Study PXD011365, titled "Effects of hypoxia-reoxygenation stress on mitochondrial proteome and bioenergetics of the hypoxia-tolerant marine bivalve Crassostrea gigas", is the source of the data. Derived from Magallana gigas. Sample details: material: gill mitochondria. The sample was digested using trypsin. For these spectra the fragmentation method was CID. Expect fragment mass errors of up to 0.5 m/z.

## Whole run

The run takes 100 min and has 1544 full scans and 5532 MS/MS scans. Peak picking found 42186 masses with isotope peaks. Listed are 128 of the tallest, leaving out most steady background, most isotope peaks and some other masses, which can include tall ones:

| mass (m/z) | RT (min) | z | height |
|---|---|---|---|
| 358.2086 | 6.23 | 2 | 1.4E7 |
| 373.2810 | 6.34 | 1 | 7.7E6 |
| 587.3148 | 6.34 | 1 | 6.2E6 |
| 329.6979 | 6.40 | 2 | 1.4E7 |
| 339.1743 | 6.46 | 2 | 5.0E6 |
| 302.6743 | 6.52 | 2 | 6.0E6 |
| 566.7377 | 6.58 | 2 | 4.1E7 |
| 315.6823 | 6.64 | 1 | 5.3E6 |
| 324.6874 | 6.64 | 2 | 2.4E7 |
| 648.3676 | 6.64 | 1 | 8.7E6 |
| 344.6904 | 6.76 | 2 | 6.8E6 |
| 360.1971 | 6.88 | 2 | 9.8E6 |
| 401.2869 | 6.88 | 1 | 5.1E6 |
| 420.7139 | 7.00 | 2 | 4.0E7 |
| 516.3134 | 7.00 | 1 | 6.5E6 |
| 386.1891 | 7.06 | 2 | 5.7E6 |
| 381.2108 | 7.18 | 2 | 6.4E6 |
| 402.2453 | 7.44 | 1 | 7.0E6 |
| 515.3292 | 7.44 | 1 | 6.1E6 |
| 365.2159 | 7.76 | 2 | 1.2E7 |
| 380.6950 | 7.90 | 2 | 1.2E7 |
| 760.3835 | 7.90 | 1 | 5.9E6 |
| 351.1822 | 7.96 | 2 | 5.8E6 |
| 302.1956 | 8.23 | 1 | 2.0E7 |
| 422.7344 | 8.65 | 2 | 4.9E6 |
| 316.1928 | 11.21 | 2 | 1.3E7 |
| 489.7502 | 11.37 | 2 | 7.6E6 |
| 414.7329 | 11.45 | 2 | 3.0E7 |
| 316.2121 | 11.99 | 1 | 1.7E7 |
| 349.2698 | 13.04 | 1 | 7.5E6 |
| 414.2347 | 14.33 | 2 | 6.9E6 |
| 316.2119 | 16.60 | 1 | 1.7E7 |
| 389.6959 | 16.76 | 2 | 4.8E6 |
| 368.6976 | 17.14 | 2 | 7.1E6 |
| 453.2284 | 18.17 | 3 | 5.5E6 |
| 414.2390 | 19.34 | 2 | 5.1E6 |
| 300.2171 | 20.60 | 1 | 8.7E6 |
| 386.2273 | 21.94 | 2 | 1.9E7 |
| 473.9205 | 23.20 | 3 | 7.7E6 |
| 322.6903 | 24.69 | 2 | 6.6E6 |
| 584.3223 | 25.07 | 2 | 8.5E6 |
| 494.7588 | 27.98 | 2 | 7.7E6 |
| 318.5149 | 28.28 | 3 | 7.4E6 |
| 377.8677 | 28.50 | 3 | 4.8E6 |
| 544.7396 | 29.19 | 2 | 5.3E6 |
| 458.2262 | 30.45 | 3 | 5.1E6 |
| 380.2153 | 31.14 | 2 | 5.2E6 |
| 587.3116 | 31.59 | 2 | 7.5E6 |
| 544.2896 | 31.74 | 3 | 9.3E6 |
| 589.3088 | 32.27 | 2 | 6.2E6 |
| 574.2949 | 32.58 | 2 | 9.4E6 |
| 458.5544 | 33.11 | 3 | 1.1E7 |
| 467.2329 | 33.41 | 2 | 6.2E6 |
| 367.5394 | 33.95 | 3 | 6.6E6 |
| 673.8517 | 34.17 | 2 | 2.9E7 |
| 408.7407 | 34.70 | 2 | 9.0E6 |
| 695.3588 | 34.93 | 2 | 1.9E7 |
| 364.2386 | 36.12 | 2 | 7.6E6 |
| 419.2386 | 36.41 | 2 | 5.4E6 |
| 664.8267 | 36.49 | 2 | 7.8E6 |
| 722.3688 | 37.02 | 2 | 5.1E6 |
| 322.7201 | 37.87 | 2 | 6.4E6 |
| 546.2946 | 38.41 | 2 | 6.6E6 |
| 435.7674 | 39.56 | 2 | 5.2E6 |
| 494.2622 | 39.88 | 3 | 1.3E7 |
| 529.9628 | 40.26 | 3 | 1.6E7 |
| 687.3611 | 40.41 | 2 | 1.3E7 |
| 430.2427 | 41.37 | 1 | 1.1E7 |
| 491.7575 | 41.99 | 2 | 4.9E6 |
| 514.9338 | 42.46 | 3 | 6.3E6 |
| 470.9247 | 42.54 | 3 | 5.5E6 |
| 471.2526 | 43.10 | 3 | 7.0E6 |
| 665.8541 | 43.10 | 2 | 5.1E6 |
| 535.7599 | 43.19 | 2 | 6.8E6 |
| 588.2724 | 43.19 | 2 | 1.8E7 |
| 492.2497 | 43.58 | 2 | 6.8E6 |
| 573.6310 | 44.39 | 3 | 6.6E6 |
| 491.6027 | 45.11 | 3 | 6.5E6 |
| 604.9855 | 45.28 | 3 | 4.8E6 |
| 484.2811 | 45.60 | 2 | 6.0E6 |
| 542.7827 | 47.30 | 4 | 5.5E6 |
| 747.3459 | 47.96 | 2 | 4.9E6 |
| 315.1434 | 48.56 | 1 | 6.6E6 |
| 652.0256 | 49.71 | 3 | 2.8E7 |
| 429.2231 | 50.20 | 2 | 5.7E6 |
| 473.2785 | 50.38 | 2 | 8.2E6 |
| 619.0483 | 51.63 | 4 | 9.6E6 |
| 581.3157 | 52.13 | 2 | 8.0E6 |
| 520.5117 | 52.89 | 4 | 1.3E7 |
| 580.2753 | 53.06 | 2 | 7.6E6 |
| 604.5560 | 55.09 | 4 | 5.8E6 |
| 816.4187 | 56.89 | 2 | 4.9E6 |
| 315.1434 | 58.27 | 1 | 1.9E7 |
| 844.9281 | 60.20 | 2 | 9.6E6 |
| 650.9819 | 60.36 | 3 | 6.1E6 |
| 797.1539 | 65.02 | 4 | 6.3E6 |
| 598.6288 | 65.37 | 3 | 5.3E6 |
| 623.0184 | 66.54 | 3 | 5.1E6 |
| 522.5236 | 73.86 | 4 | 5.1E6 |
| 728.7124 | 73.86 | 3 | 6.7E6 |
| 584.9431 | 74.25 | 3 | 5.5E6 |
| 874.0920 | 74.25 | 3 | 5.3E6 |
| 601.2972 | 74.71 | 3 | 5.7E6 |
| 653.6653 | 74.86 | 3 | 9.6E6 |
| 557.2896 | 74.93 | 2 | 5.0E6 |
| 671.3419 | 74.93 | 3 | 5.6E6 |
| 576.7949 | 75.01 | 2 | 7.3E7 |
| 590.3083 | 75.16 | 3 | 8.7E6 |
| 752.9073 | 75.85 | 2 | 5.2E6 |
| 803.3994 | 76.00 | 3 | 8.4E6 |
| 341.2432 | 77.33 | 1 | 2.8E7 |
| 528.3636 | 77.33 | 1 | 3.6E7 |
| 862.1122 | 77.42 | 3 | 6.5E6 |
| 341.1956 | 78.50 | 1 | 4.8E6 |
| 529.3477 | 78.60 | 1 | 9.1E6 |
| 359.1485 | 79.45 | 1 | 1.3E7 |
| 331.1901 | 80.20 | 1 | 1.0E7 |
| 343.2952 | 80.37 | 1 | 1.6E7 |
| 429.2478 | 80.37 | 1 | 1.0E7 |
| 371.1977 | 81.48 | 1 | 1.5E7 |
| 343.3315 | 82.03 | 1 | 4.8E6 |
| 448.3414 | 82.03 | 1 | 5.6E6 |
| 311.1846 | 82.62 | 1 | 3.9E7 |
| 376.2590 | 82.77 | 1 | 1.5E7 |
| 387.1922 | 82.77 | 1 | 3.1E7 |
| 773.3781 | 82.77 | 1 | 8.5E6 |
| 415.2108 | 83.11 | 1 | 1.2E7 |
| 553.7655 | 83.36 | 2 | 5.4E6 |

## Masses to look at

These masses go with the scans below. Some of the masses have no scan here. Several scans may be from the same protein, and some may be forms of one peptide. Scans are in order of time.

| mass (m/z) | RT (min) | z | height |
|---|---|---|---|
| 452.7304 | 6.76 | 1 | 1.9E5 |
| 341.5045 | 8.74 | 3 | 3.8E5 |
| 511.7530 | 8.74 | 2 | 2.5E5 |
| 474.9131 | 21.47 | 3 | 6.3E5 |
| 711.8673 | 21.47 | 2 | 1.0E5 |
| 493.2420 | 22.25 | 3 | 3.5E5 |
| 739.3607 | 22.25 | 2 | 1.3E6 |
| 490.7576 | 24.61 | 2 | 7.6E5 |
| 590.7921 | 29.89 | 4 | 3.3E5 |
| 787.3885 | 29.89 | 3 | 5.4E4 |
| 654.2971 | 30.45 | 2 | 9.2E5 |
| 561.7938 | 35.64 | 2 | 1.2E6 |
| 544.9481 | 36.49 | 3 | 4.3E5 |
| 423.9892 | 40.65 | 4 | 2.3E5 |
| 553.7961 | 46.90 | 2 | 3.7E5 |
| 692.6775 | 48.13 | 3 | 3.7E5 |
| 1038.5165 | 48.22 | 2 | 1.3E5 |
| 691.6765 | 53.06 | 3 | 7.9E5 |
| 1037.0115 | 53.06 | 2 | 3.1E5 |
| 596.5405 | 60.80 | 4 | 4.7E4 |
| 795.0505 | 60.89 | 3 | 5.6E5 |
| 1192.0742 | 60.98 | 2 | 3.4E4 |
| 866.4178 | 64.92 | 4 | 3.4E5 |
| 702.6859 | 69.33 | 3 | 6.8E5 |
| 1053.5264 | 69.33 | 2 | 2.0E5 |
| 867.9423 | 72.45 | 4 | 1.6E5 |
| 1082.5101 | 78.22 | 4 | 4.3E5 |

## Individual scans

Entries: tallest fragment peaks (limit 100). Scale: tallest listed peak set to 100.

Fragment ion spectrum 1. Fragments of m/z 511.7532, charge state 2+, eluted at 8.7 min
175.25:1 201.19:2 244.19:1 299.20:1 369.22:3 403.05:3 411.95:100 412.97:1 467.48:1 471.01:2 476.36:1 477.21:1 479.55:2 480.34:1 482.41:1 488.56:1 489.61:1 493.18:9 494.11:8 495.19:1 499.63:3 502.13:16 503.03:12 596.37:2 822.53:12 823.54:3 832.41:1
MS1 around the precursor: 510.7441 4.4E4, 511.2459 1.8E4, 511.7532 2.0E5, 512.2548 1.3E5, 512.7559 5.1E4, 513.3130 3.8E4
Candidates, best first:
1) AEPENLGHR | firm
Protein: Talin-1 (A0A8W8NQ89, Magallana gigas)
Marked peaks: 175.25 [y1], 369.22 [y3], 403.05 [y7-H2O(2+)], 411.95 [y7(2+)], 596.37 [y5], 822.53 [y7], 823.54 [y7 iso1]

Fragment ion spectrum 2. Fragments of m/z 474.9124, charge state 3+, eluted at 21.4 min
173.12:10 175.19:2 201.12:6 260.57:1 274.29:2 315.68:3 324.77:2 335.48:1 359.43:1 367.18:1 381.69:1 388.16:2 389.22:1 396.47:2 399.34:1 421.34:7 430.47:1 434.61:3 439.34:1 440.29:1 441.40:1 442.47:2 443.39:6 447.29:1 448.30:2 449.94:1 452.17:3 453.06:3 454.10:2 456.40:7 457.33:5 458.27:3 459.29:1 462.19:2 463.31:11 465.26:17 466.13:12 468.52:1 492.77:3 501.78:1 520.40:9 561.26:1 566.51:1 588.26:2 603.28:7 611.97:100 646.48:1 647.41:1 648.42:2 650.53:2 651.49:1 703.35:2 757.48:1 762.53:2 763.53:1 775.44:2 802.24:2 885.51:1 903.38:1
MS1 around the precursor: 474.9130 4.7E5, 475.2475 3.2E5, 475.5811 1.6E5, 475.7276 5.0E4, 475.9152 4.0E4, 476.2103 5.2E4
Candidates, best first:
1) SITKTDEQVM[Oxidation]VR | firm
Protein: Talin-1 (A0A8W8NQ89, Magallana gigas)
Marked peaks: 173.12 [a2], 175.19 [y1], 201.12 [b2], 421.34 [y3], 443.39 [b8-H2O(2+)], 452.17 [b8(2+)], 492.77 [b9-H2O(2+)], 520.40 [y4], 611.97 [y10(2+)], 775.44 [b7]

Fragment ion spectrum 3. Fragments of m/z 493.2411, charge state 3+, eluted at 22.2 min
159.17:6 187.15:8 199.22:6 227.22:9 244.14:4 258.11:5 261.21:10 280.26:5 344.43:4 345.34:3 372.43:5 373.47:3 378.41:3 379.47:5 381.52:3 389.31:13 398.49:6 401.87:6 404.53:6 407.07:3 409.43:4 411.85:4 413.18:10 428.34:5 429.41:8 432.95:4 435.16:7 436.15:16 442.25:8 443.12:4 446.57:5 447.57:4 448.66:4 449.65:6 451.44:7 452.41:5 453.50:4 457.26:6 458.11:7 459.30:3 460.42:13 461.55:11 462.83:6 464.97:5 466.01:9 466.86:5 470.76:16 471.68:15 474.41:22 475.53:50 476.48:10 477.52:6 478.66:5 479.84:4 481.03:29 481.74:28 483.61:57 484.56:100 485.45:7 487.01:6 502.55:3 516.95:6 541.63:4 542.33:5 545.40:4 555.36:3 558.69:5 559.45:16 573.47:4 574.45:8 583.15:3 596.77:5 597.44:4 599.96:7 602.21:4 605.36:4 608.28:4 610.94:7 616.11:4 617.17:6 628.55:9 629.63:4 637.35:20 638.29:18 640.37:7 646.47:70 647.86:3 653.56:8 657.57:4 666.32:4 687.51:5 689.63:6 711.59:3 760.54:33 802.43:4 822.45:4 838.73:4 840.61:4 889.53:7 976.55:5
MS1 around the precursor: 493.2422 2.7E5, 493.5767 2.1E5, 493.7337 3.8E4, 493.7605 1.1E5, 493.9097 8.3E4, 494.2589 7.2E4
Candidates, best first:
1) SVASTTEDQGLQNK | firm
Protein: Talin-1 (A0A8W8NQ89, Magallana gigas)
Marked peaks: 187.15 [b2], 258.11 [b3], 261.21 [y2], 389.31 [y3], 460.42 [b9(2+)], 559.45 [y5], 637.35 [y12-H2O(2+)], 646.47 [y12(2+)], 802.43 [y7], 976.55 [b10]

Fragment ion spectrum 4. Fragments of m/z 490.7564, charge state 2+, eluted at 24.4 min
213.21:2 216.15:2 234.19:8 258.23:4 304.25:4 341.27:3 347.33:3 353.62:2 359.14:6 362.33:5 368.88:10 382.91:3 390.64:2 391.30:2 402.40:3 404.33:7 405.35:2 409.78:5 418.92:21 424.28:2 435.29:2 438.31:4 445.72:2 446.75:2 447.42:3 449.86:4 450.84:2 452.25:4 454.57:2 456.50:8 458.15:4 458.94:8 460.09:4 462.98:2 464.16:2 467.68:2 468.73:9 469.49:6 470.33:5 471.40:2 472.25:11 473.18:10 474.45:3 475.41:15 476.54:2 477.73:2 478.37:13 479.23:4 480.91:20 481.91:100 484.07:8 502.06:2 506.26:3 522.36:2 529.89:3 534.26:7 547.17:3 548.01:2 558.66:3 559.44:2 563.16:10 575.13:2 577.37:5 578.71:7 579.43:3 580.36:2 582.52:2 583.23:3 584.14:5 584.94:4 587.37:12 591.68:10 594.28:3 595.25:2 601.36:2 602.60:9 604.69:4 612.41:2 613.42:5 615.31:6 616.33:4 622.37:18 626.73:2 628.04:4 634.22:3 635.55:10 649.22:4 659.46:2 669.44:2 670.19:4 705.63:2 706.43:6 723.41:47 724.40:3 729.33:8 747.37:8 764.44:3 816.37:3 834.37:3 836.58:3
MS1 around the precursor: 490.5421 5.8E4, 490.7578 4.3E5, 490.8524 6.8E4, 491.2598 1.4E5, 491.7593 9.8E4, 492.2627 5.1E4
Candidates, best first:
1) SGLTM[Oxidation]AGLSK | firm
Protein: Talin-1 (A0A8W8NQ89, Magallana gigas)
Marked peaks: 234.19 [y2], 258.23 [b3], 341.27 [b4-H2O], 347.33 [y3], 359.14 [b4], 404.33 [y4], 405.35 [y4 iso1], 418.92 [y8(2+)], 475.41 [y5], 476.54 [y5 iso1], 481.91 [prec-H2O(2+)], 506.26 [b5], 577.37 [b6], 622.37 [y6], 706.43 [y7-NH3], 723.41 [y7], 724.40 [y7 iso1], 747.37 [b8], 834.37 [b9], 836.58 [y8]

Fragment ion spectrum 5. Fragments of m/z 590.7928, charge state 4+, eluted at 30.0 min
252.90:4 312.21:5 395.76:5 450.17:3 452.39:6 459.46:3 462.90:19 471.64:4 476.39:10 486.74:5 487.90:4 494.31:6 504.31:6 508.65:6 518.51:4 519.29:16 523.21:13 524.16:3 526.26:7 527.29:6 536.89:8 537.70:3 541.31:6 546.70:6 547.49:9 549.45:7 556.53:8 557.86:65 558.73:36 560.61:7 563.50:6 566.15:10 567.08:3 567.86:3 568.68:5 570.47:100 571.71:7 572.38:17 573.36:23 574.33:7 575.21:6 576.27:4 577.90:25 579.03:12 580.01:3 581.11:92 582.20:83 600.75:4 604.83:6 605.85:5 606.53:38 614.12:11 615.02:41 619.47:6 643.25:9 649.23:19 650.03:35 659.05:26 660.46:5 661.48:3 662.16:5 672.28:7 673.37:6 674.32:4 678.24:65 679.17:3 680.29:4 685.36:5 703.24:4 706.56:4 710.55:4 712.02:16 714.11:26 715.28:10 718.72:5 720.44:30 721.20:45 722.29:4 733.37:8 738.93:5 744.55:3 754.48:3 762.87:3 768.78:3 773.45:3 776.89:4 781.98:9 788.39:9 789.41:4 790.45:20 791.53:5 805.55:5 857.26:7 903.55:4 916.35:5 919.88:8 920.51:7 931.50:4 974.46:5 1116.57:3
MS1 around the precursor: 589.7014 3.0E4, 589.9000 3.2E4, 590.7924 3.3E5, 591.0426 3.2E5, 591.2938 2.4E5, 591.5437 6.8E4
Candidates, best first:
1) QAESQM[Oxidation]DKGAALPNLGNDAASKK | firm
Protein: Talin-1 (A0A8W8NQ89, Magallana gigas)
Marked peaks: 476.39 [y15(3+)], 504.31 [y5], 519.29 [y16(3+)], 557.86 [y11(2+)], 606.53 [y18(3+)], 619.47 [y6], 649.23 [y19(3+)], 650.03 [y13(2+)], 678.24 [y20(3+)], 714.11 [y15(2+)], 720.44 [b14-H2O(2+)], 721.20 [y21(3+)], 733.37 [y7], 788.39 [b7-H2O], 789.41 [b7-H2O iso1], 790.45 [y8], 791.53 [y8 iso1], 903.55 [y9]

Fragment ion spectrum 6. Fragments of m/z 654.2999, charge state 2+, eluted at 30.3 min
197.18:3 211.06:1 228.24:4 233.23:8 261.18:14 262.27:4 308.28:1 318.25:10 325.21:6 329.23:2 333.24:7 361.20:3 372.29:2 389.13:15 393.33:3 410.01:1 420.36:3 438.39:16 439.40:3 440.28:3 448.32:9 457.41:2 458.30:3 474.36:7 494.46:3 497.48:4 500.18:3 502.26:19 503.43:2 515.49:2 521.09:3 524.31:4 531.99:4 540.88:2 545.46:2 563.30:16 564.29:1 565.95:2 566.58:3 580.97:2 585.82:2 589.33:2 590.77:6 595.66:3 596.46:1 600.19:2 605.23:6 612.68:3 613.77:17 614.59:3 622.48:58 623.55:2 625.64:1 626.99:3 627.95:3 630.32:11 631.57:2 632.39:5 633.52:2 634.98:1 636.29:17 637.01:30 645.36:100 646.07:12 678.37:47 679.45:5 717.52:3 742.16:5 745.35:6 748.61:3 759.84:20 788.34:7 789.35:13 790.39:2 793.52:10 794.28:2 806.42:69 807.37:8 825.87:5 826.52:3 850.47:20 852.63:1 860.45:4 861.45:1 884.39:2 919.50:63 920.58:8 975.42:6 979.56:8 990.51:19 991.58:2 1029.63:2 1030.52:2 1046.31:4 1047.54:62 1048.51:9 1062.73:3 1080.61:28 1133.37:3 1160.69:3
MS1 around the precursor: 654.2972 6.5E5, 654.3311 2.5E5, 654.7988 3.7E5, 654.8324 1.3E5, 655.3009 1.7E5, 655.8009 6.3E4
Candidates, best first:
1) M[Oxidation]LGALQDDDASR | firm
Protein: Talin-1 (A0A8W8NQ89, Magallana gigas)
Marked peaks: 233.23 [a2], 261.18 [b2], 318.25 [b3], 333.24 [y3], 361.20 [a4], 389.13 [b4], 448.32 [y4], 474.36 [a5], 502.26 [b5], 503.43 [b5 iso1], 524.31 [y10(2+)], 563.30 [y5], 564.29 [y5 iso1], 630.32 [b6], 645.36 [prec-H2O(2+)], 678.37 [y6], 679.45 [y6 iso1], 745.35 [b7], 788.34 [y7-H2O], 789.35 [y7-NH3], 790.39 [y7-NH3 iso1], 806.42 [y7], 807.37 [y7 iso1], 860.45 [b8], 861.45 [b8 iso1], 919.50 [y8], 920.58 [y8 iso1], 975.42 [b9], 990.51 [y9], 991.58 [y9 iso1], 1047.54 [y10], 1048.51 [y10 iso1], 1160.69 [y11]

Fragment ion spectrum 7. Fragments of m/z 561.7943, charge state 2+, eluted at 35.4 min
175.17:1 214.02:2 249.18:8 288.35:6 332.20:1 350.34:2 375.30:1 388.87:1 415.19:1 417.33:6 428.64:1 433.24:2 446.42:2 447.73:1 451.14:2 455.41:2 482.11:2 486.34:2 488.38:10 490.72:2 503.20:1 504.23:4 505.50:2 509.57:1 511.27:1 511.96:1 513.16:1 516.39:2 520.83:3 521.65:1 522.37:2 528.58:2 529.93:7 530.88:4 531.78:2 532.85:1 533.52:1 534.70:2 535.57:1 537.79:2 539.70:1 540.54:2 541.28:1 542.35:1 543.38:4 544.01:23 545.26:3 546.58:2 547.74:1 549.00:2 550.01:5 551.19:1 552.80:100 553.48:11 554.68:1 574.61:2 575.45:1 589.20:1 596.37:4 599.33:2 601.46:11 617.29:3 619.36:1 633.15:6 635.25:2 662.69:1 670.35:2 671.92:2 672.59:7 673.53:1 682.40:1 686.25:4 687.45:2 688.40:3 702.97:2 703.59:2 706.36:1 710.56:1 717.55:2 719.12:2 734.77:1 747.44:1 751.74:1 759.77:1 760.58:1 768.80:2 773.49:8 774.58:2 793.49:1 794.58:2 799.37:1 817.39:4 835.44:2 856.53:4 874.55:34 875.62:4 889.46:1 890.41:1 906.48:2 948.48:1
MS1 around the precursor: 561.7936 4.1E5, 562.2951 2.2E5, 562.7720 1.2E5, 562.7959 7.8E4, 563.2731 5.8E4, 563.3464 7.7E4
Candidates, best first:
1) TM[Oxidation]TTALAELR | firm
Protein: Talin-1 (A0A8W8NQ89, Magallana gigas)
Marked peaks: 249.18 [b2], 288.35 [y2], 350.34 [b3], 417.33 [y3], 433.24 [b4-H2O], 488.38 [y4], 504.23 [b5-H2O], 522.37 [b5], 552.80 [prec-H2O(2+)], 601.46 [y5], 617.29 [b6-H2O], 635.25 [b6], 672.59 [y6], 673.53 [y6 iso1], 688.40 [b7-H2O], 773.49 [y7], 774.58 [y7 iso1], 817.39 [b8-H2O], 856.53 [y8-H2O], 874.55 [y8], 875.62 [y8 iso1]

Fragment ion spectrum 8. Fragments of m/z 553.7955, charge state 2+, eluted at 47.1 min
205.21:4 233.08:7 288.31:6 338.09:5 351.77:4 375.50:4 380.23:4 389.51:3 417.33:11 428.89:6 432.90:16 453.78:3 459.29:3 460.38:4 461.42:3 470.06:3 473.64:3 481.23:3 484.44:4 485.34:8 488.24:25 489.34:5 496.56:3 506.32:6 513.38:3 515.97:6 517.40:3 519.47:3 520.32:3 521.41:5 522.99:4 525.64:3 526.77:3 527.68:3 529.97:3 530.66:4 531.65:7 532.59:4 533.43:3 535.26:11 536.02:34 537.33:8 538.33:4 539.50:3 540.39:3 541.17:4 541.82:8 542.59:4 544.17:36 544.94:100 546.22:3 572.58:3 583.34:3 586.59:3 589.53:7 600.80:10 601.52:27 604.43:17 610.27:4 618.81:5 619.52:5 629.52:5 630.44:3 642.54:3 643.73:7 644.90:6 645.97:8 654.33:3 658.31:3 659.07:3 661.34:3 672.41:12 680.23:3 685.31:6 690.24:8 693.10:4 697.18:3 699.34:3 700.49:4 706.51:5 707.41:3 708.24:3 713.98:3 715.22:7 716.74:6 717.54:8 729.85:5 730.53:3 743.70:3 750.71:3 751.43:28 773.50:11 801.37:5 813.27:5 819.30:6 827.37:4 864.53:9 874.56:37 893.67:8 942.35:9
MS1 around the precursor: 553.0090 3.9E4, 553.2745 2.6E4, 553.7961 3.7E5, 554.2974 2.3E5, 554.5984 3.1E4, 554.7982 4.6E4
Against scan 7, the neutral mass is about 16.00 Da lighter. Shared peaks include scan 7's y2, y3, y5, y6, y7 and y8. Shifted by that mass: scan 7's b2 to 233.08, b5 to 506.32.
Candidates, best first:
1) TMTTALAELR | firm
Protein: Talin-1 (A0A8W8NQ89, Magallana gigas)
Marked peaks: 205.21 [a2], 233.08 [b2], 288.31 [y2], 417.33 [y3], 488.24 [y4 or b5-H2O], 506.32 [b5], 544.94 [prec-H2O(2+)], 601.52 [y5], 672.41 [y6], 773.50 [y7], 874.56 [y8]

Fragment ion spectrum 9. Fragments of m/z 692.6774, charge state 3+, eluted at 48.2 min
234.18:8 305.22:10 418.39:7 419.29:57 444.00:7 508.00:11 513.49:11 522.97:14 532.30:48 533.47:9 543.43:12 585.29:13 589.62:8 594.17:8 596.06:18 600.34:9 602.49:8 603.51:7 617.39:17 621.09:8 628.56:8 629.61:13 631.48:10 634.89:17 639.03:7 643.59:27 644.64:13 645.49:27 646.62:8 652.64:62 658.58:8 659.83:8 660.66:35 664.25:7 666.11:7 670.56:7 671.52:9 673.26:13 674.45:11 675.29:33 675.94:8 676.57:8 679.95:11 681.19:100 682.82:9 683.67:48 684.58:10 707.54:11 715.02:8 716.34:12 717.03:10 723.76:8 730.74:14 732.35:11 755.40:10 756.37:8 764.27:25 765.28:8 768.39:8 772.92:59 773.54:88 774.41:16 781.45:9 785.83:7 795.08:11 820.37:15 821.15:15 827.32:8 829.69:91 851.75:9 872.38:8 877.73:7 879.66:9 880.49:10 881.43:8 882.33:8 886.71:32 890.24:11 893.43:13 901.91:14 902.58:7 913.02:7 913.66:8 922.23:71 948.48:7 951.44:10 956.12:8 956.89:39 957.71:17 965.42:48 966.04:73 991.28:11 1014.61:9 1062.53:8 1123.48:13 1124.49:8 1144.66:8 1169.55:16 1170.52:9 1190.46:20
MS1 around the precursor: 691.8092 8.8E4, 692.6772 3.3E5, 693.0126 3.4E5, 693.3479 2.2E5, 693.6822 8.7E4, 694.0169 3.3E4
Candidates, best first:
1) GSETNQDSATAQLQLINASK | firm
Protein: Talin-1 (A0A8W8NQ89, Magallana gigas)
Marked peaks: 234.18 [y2], 305.22 [y3], 419.29 [y4], 444.00 [y8(2+)], 508.00 [y9(2+)], 522.97 [b11-H2O(2+)], 532.30 [y5], 533.47 [y5 iso1], 543.43 [y10(2+)], 594.17 [y11(2+)], 596.06 [b12(2+)], 600.34 [b6-NH3], 617.39 [b6], 628.56 [y6-NH3], 629.61 [y12(2+)], 645.49 [y6], 646.62 [y6 iso1], 652.64 [b13(2+)], 673.26 [y13(2+)], 716.34 [b14(2+)], 730.74 [y14(2+)], 732.35 [b7], 772.92 [b15(2+)], 773.54 [y7], 774.41 [y7 iso1], 829.69 [b16(2+)], 851.75 [y16(2+)], 872.38 [b9-H2O], 877.73 [b17-H2O(2+)], 886.71 [y8 or b17(2+)], 890.24 [b9], 901.91 [y17(2+)], 913.02 [b18-H2O(2+)], 922.23 [b18(2+)], 965.42 [b19(2+)], 991.28 [b10], 1014.61 [y9], 1062.53 [b11], 1190.46 [b12]

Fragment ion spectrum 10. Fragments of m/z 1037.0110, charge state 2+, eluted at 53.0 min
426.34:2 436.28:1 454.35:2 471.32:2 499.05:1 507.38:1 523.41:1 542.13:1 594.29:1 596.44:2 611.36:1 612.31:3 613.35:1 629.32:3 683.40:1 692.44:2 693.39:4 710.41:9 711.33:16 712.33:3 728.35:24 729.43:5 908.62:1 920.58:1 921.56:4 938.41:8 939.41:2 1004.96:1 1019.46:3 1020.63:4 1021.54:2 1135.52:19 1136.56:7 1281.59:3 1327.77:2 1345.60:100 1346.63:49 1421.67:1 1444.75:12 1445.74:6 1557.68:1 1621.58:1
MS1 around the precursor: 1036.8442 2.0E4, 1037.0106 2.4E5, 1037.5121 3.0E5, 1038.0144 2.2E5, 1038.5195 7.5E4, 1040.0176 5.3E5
Candidates, best first:
1) AADSGNLVPLPGETVEASAM[Oxidation]K | good
Protein: Talin-1 (A0A8W8NQ89, Magallana gigas)
Marked peaks: 612.31 [b7-NH3], 613.35 [b7-NH3 iso1], 629.32 [b7], 710.41 [b8-H2O], 711.33 [b8-NH3], 712.33 [b8-NH3 iso1], 728.35 [b8], 729.43 [b8 iso1], 921.56 [b10-NH3], 938.41 [b10], 939.41 [b10 iso1], 1020.63 [y10-H2O], 1135.52 [y11], 1136.56 [y11 iso1], 1345.60 [y13], 1346.63 [y13 iso1], 1421.67 [b15], 1444.75 [y14], 1445.74 [y14 iso1]

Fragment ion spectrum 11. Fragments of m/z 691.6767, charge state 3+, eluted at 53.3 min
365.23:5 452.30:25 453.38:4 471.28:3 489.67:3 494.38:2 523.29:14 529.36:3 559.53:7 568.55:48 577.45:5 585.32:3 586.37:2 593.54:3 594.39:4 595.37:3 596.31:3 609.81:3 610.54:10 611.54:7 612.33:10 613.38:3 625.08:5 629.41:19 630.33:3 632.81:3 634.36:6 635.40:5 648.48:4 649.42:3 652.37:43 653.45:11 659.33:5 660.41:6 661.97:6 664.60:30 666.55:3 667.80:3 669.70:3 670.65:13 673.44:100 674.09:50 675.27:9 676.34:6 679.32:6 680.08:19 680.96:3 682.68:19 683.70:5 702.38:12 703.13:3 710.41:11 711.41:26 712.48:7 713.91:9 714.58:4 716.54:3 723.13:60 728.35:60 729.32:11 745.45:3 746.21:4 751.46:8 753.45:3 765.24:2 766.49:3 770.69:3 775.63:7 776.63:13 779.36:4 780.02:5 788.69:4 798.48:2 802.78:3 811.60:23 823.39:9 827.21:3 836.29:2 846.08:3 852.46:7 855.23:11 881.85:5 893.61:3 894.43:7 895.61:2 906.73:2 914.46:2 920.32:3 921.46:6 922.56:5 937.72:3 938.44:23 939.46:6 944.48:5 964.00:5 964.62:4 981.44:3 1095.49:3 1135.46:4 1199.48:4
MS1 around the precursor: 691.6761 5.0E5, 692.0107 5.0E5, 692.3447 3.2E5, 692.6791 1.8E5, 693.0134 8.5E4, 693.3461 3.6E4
The same neutral mass as scan 10, in a different charge state and at about the same time. Shared peaks include that scan's b7, b8 and b10.
Candidates, best first:
1) AADSGNLVPLPGETVEASAM[Oxidation]K | firm
Protein: Talin-1 (A0A8W8NQ89, Magallana gigas)
Marked peaks: 365.23 [y3], 452.30 [y4], 453.38 [y4 iso1], 523.29 [y5], 568.55 [y11(2+)], 612.33 [b7-NH3], 613.38 [b7-NH3 iso1], 629.41 [b7], 630.33 [b7 iso1], 634.36 [y6-H2O], 652.37 [y6], 653.45 [y6 iso1], 664.60 [y13-H2O(2+)], 673.44 [y13(2+)], 702.38 [b15-H2O(2+)], 710.41 [b8-H2O], 711.41 [b15(2+) or b8-NH3], 713.91 [y14-H2O(2+)], 723.13 [y14(2+)], 728.35 [b8], 729.32 [b8 iso1], 751.46 [y7], 811.60 [b17(2+)], 852.46 [y8], 855.23 [b18(2+)], 938.44 [b10], 939.46 [b10 iso1], 981.44 [y9]

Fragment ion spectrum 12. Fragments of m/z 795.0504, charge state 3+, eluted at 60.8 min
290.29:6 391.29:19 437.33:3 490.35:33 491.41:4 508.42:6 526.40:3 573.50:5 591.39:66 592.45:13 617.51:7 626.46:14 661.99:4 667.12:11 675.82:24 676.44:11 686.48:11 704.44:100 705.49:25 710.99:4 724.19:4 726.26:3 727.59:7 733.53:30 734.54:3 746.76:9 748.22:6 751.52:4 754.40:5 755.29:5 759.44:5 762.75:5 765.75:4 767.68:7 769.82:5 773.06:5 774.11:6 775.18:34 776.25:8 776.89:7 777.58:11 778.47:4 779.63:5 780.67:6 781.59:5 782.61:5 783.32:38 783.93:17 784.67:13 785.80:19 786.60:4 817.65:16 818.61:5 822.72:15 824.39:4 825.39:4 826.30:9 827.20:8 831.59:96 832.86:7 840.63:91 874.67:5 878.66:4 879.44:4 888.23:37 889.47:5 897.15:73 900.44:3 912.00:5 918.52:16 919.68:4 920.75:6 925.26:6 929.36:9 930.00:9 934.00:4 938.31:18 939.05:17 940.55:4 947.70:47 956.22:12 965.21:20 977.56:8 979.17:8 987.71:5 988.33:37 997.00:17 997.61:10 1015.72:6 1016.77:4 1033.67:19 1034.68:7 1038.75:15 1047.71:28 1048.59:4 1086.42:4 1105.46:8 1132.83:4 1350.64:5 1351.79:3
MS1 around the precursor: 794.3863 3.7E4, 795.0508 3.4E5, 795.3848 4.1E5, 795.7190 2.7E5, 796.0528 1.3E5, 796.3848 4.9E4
Candidates, best first:
1) GAGPTAAGESHEDAVDTILTVTDR | firm
Protein: Talin-1 (A0A8W8NQ89, Magallana gigas)
Marked peaks: 290.29 [y2], 391.29 [y3], 437.33 [b6-H2O], 490.35 [y4], 491.41 [y4 iso1], 526.40 [b7], 591.39 [y5], 592.45 [y5 iso1], 626.46 [b14(2+)], 667.12 [b15-H2O(2+)], 675.82 [b15(2+)], 686.48 [y6-H2O], 704.44 [y6], 705.49 [y6 iso1], 733.53 [b16(2+)], 775.18 [b17-H2O(2+)], 783.93 [b17(2+) or y14-H2O(2+)], 817.65 [y7], 818.61 [y7 iso1], 831.59 [b18-H2O(2+)], 840.63 [b18(2+)], 888.23 [b19-H2O(2+)], 897.15 [b19(2+)], 918.52 [y8 or b11-H2O], 929.36 [y17(2+)], 947.70 [b20(2+)], 956.22 [y18-H2O(2+)], 965.21 [y18(2+)], 988.33 [b21-H2O(2+)], 997.00 [b21(2+)], 1015.72 [y9-H2O], 1016.77 [y9-H2O iso1], 1033.67 [y9], 1034.68 [y9 iso1], 1038.75 [b22-H2O(2+)], 1047.71 [b22(2+)], 1105.46 [b23(2+)], 1132.83 [y10], 1350.64 [b15], 1351.79 [b15 iso1]

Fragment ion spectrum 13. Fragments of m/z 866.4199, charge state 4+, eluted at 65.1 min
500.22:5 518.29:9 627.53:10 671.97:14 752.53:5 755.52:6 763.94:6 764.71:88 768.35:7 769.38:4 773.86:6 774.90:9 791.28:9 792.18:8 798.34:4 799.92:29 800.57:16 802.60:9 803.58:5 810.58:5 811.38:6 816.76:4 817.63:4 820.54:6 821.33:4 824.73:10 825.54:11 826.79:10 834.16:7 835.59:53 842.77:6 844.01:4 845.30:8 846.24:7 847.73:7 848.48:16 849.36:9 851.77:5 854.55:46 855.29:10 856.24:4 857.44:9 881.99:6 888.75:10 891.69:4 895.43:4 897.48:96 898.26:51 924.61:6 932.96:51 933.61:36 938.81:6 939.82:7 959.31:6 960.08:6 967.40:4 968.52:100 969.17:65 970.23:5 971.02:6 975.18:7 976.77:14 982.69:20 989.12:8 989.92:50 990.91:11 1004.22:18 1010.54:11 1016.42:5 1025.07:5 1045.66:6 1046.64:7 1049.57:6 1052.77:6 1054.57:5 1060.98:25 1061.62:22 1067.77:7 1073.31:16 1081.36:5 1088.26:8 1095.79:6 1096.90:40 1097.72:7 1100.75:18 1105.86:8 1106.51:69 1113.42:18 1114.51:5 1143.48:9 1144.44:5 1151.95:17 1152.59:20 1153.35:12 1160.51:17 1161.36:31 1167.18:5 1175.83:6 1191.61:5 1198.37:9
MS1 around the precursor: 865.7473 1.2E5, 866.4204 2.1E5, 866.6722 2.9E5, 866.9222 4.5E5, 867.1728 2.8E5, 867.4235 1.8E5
Candidates, best first:
1) EFIQPASQLVSAANAAAPTVGDQAASM[Oxidation]NM[Oxidation]NQAVK | good
Protein: Talin-1 (A0A8W8NQ89, Magallana gigas)
Marked peaks: 518.29 [b4], 820.54 [y7], 835.59 [b17(2+)], 897.48 [y17(2+)], 932.96 [y18(2+)], 967.40 [y8], 968.52 [y19(2+)], 1004.22 [y20(2+)], 1054.57 [y9], 1060.98 [y21(2+) or b22-H2O(2+)], 1096.90 [y22(2+)], 1113.42 [b10], 1114.51 [b10 iso1]

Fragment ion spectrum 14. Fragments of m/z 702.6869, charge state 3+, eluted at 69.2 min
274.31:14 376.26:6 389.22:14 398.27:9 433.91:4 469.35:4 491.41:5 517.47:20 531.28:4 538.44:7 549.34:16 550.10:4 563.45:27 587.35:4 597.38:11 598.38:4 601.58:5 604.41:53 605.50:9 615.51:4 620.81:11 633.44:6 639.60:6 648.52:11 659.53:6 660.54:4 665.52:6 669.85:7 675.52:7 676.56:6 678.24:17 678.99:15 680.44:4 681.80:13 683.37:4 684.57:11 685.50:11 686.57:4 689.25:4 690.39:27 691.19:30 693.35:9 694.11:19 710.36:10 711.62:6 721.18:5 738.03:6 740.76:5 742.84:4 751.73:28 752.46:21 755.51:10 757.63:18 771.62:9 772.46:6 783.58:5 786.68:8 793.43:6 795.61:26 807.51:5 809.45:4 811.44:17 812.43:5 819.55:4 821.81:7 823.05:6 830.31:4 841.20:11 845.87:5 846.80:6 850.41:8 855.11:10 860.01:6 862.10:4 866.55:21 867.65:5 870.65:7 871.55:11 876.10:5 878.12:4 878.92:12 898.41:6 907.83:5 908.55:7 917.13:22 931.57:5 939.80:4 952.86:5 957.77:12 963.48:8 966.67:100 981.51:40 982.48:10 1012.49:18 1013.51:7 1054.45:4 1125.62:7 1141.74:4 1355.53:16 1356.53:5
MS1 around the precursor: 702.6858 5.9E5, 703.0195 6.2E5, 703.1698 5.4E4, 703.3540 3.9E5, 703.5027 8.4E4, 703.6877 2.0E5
Candidates, best first:
1) VGAAVAQITSNIDDFSQDVR | firm
Protein: Talin-1 (A0A8W8NQ89, Magallana gigas)
Marked peaks: 274.31 [y2], 389.22 [y3], 398.27 [b5], 469.35 [b6], 517.47 [y4], 563.45 [b12(2+)], 587.35 [y5-NH3], 597.38 [b7], 598.38 [b7 iso1], 604.41 [y5], 605.50 [y5 iso1], 620.81 [b13(2+)], 648.52 [y11(2+)], 710.36 [b8], 755.51 [y13(2+)], 786.68 [b16-H2O(2+)], 795.61 [b16(2+)], 811.44 [b9], 812.43 [b9 iso1], 819.55 [y14(2+)], 855.11 [y15(2+)], 866.55 [y7], 867.65 [y7 iso1], 917.13 [b18(2+)], 957.77 [b19-H2O(2+)], 963.48 [y8-H2O], 966.67 [b19(2+)], 981.51 [y8], 982.48 [y8 iso1], 1012.49 [b11], 1013.51 [b11 iso1], 1125.62 [b12]

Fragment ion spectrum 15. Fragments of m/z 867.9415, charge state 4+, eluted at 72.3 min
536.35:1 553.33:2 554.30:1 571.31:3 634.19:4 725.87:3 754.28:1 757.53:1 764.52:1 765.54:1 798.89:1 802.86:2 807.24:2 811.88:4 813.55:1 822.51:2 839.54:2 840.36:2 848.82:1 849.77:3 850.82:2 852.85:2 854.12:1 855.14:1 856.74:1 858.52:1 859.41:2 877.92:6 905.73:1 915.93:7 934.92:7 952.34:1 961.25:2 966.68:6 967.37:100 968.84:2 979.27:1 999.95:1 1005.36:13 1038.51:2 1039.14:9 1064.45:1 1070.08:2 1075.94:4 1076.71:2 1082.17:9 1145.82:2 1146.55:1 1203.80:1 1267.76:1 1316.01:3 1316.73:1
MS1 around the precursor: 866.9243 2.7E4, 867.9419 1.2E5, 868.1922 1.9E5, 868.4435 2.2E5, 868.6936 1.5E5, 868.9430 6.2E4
Candidates, best first:
1) IIETNPGNPQDYGLFLADEDPKKGVWLEPGR | firm
Protein: Talin-1 (A0A8W8NQ89, Magallana gigas)
Marked peaks: 634.19 [y11(2+)], 1145.82 [y20(2+)], 1316.01 [y23(2+)]

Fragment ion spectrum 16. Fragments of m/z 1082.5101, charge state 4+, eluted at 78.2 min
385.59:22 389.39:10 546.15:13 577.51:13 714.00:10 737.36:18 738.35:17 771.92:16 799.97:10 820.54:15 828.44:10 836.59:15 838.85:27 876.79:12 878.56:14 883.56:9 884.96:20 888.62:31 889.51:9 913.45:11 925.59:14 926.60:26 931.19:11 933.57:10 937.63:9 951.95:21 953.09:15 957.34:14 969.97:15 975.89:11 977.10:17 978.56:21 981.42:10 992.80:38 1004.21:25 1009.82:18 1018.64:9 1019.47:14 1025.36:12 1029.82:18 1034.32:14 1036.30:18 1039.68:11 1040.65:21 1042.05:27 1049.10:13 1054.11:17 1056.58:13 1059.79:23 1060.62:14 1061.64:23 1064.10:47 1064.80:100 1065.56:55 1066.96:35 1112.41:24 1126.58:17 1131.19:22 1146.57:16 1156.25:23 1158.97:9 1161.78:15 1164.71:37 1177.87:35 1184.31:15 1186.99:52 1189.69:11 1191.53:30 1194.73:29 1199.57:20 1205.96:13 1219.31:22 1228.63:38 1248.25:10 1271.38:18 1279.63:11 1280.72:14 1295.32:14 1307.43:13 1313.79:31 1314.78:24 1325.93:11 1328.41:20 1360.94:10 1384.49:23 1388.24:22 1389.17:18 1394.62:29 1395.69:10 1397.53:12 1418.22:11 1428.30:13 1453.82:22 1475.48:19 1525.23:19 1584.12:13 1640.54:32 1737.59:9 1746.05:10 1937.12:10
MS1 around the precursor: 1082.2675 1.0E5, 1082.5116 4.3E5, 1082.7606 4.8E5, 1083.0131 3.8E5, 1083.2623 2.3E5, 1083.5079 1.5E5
Candidates, best first:
1) HTHDNIDTAADNTMDVVQDLLQSLEEAASQAGVVNSM[Oxidation]IEK via the M+1 peak | tentative
2) HTHDNIDTAADN[Deamidated]TMDVVQDLLQSLEEAASQAGVVNSM[Oxidation]IEK | speculative
3) HTHDN[Deamidated]IDTAADNTMDVVQDLLQSLEEAASQAGVVNSM[Oxidation]IEK | speculative
Deamidation and a 13C precursor both add about 1 Da.
Protein: Talin-1 (A0A8W8NQ89, Magallana gigas), if the peptide is right
Marked peaks (best match): 389.39 [y3], 737.36 [y6], 836.59 [y7], 992.80 [y9], 1004.21 [y19(2+)], 1112.41 [b31(3+)], 1191.53 [y11 or b11], 1453.82 [b26(2+)], 1746.05 [b33(2+)]

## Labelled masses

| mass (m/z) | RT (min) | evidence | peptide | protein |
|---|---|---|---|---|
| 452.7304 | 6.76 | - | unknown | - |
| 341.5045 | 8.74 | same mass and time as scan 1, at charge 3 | AEPENLGHR | Talin-1 (A0A8W8NQ89) |
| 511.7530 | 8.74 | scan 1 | AEPENLGHR | Talin-1 (A0A8W8NQ89) |
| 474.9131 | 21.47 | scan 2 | SITKTDEQVM[Oxidation]VR | Talin-1 (A0A8W8NQ89) |
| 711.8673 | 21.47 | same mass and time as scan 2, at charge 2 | SITKTDEQVM[Oxidation]VR | Talin-1 (A0A8W8NQ89) |
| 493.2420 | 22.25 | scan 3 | SVASTTEDQGLQNK | Talin-1 (A0A8W8NQ89) |
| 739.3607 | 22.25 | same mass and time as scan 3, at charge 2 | SVASTTEDQGLQNK | Talin-1 (A0A8W8NQ89) |
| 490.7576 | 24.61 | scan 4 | SGLTM[Oxidation]AGLSK | Talin-1 (A0A8W8NQ89) |
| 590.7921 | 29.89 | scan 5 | QAESQM[Oxidation]DKGAALPNLGNDAASKK | Talin-1 (A0A8W8NQ89) |
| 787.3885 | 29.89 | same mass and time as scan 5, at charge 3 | QAESQM[Oxidation]DKGAALPNLGNDAASKK | Talin-1 (A0A8W8NQ89) |
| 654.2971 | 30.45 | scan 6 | M[Oxidation]LGALQDDDASR | Talin-1 (A0A8W8NQ89) |
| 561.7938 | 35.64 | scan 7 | TM[Oxidation]TTALAELR | Talin-1 (A0A8W8NQ89) |
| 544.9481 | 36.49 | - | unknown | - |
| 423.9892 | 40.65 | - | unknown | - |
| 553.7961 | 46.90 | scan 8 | TMTTALAELR | Talin-1 (A0A8W8NQ89) |
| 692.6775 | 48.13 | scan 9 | GSETNQDSATAQLQLINASK | Talin-1 (A0A8W8NQ89) |
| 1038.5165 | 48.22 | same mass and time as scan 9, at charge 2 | GSETNQDSATAQLQLINASK | Talin-1 (A0A8W8NQ89) |
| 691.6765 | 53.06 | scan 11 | AADSGNLVPLPGETVEASAM[Oxidation]K | Talin-1 (A0A8W8NQ89) |
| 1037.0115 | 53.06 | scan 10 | AADSGNLVPLPGETVEASAM[Oxidation]K | Talin-1 (A0A8W8NQ89) |
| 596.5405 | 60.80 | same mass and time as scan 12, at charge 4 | GAGPTAAGESHEDAVDTILTVTDR | Talin-1 (A0A8W8NQ89) |
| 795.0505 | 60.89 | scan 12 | GAGPTAAGESHEDAVDTILTVTDR | Talin-1 (A0A8W8NQ89) |
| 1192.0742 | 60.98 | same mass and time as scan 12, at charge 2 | GAGPTAAGESHEDAVDTILTVTDR | Talin-1 (A0A8W8NQ89) |
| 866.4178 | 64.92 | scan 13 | EFIQPASQLVSAANAAAPTVGDQAASM[Oxidation]NM[Oxidation]NQAVK | Talin-1 (A0A8W8NQ89) |
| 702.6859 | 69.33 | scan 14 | VGAAVAQITSNIDDFSQDVR | Talin-1 (A0A8W8NQ89) |
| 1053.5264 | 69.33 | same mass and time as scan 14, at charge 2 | VGAAVAQITSNIDDFSQDVR | Talin-1 (A0A8W8NQ89) |
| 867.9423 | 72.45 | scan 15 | IIETNPGNPQDYGLFLADEDPKKGVWLEPGR | Talin-1 (A0A8W8NQ89) |
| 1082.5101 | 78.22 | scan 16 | HTHDNIDTAADNTMDVVQDLLQSLEEAASQAGVVNSM[Oxidation]IEK via the M+1 peak (uncertain) | Talin-1 (A0A8W8NQ89), if the peptide is right |

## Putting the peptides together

- Scans 1, 2, 3, 4, 5, 6, 7, 8, 9, 10, 11, 12, 13, 14 and 15: 13 peptides of Talin-1 (A0A8W8NQ89, Magallana gigas). These scans cover residues 38-68, 496-518, 559-590, 675-688, 775-798, 958-1021, 1056-1076, 1270-1279, 1708-1716 and 1820-1831 of its 2537 residues. Scan 16 may belong here too.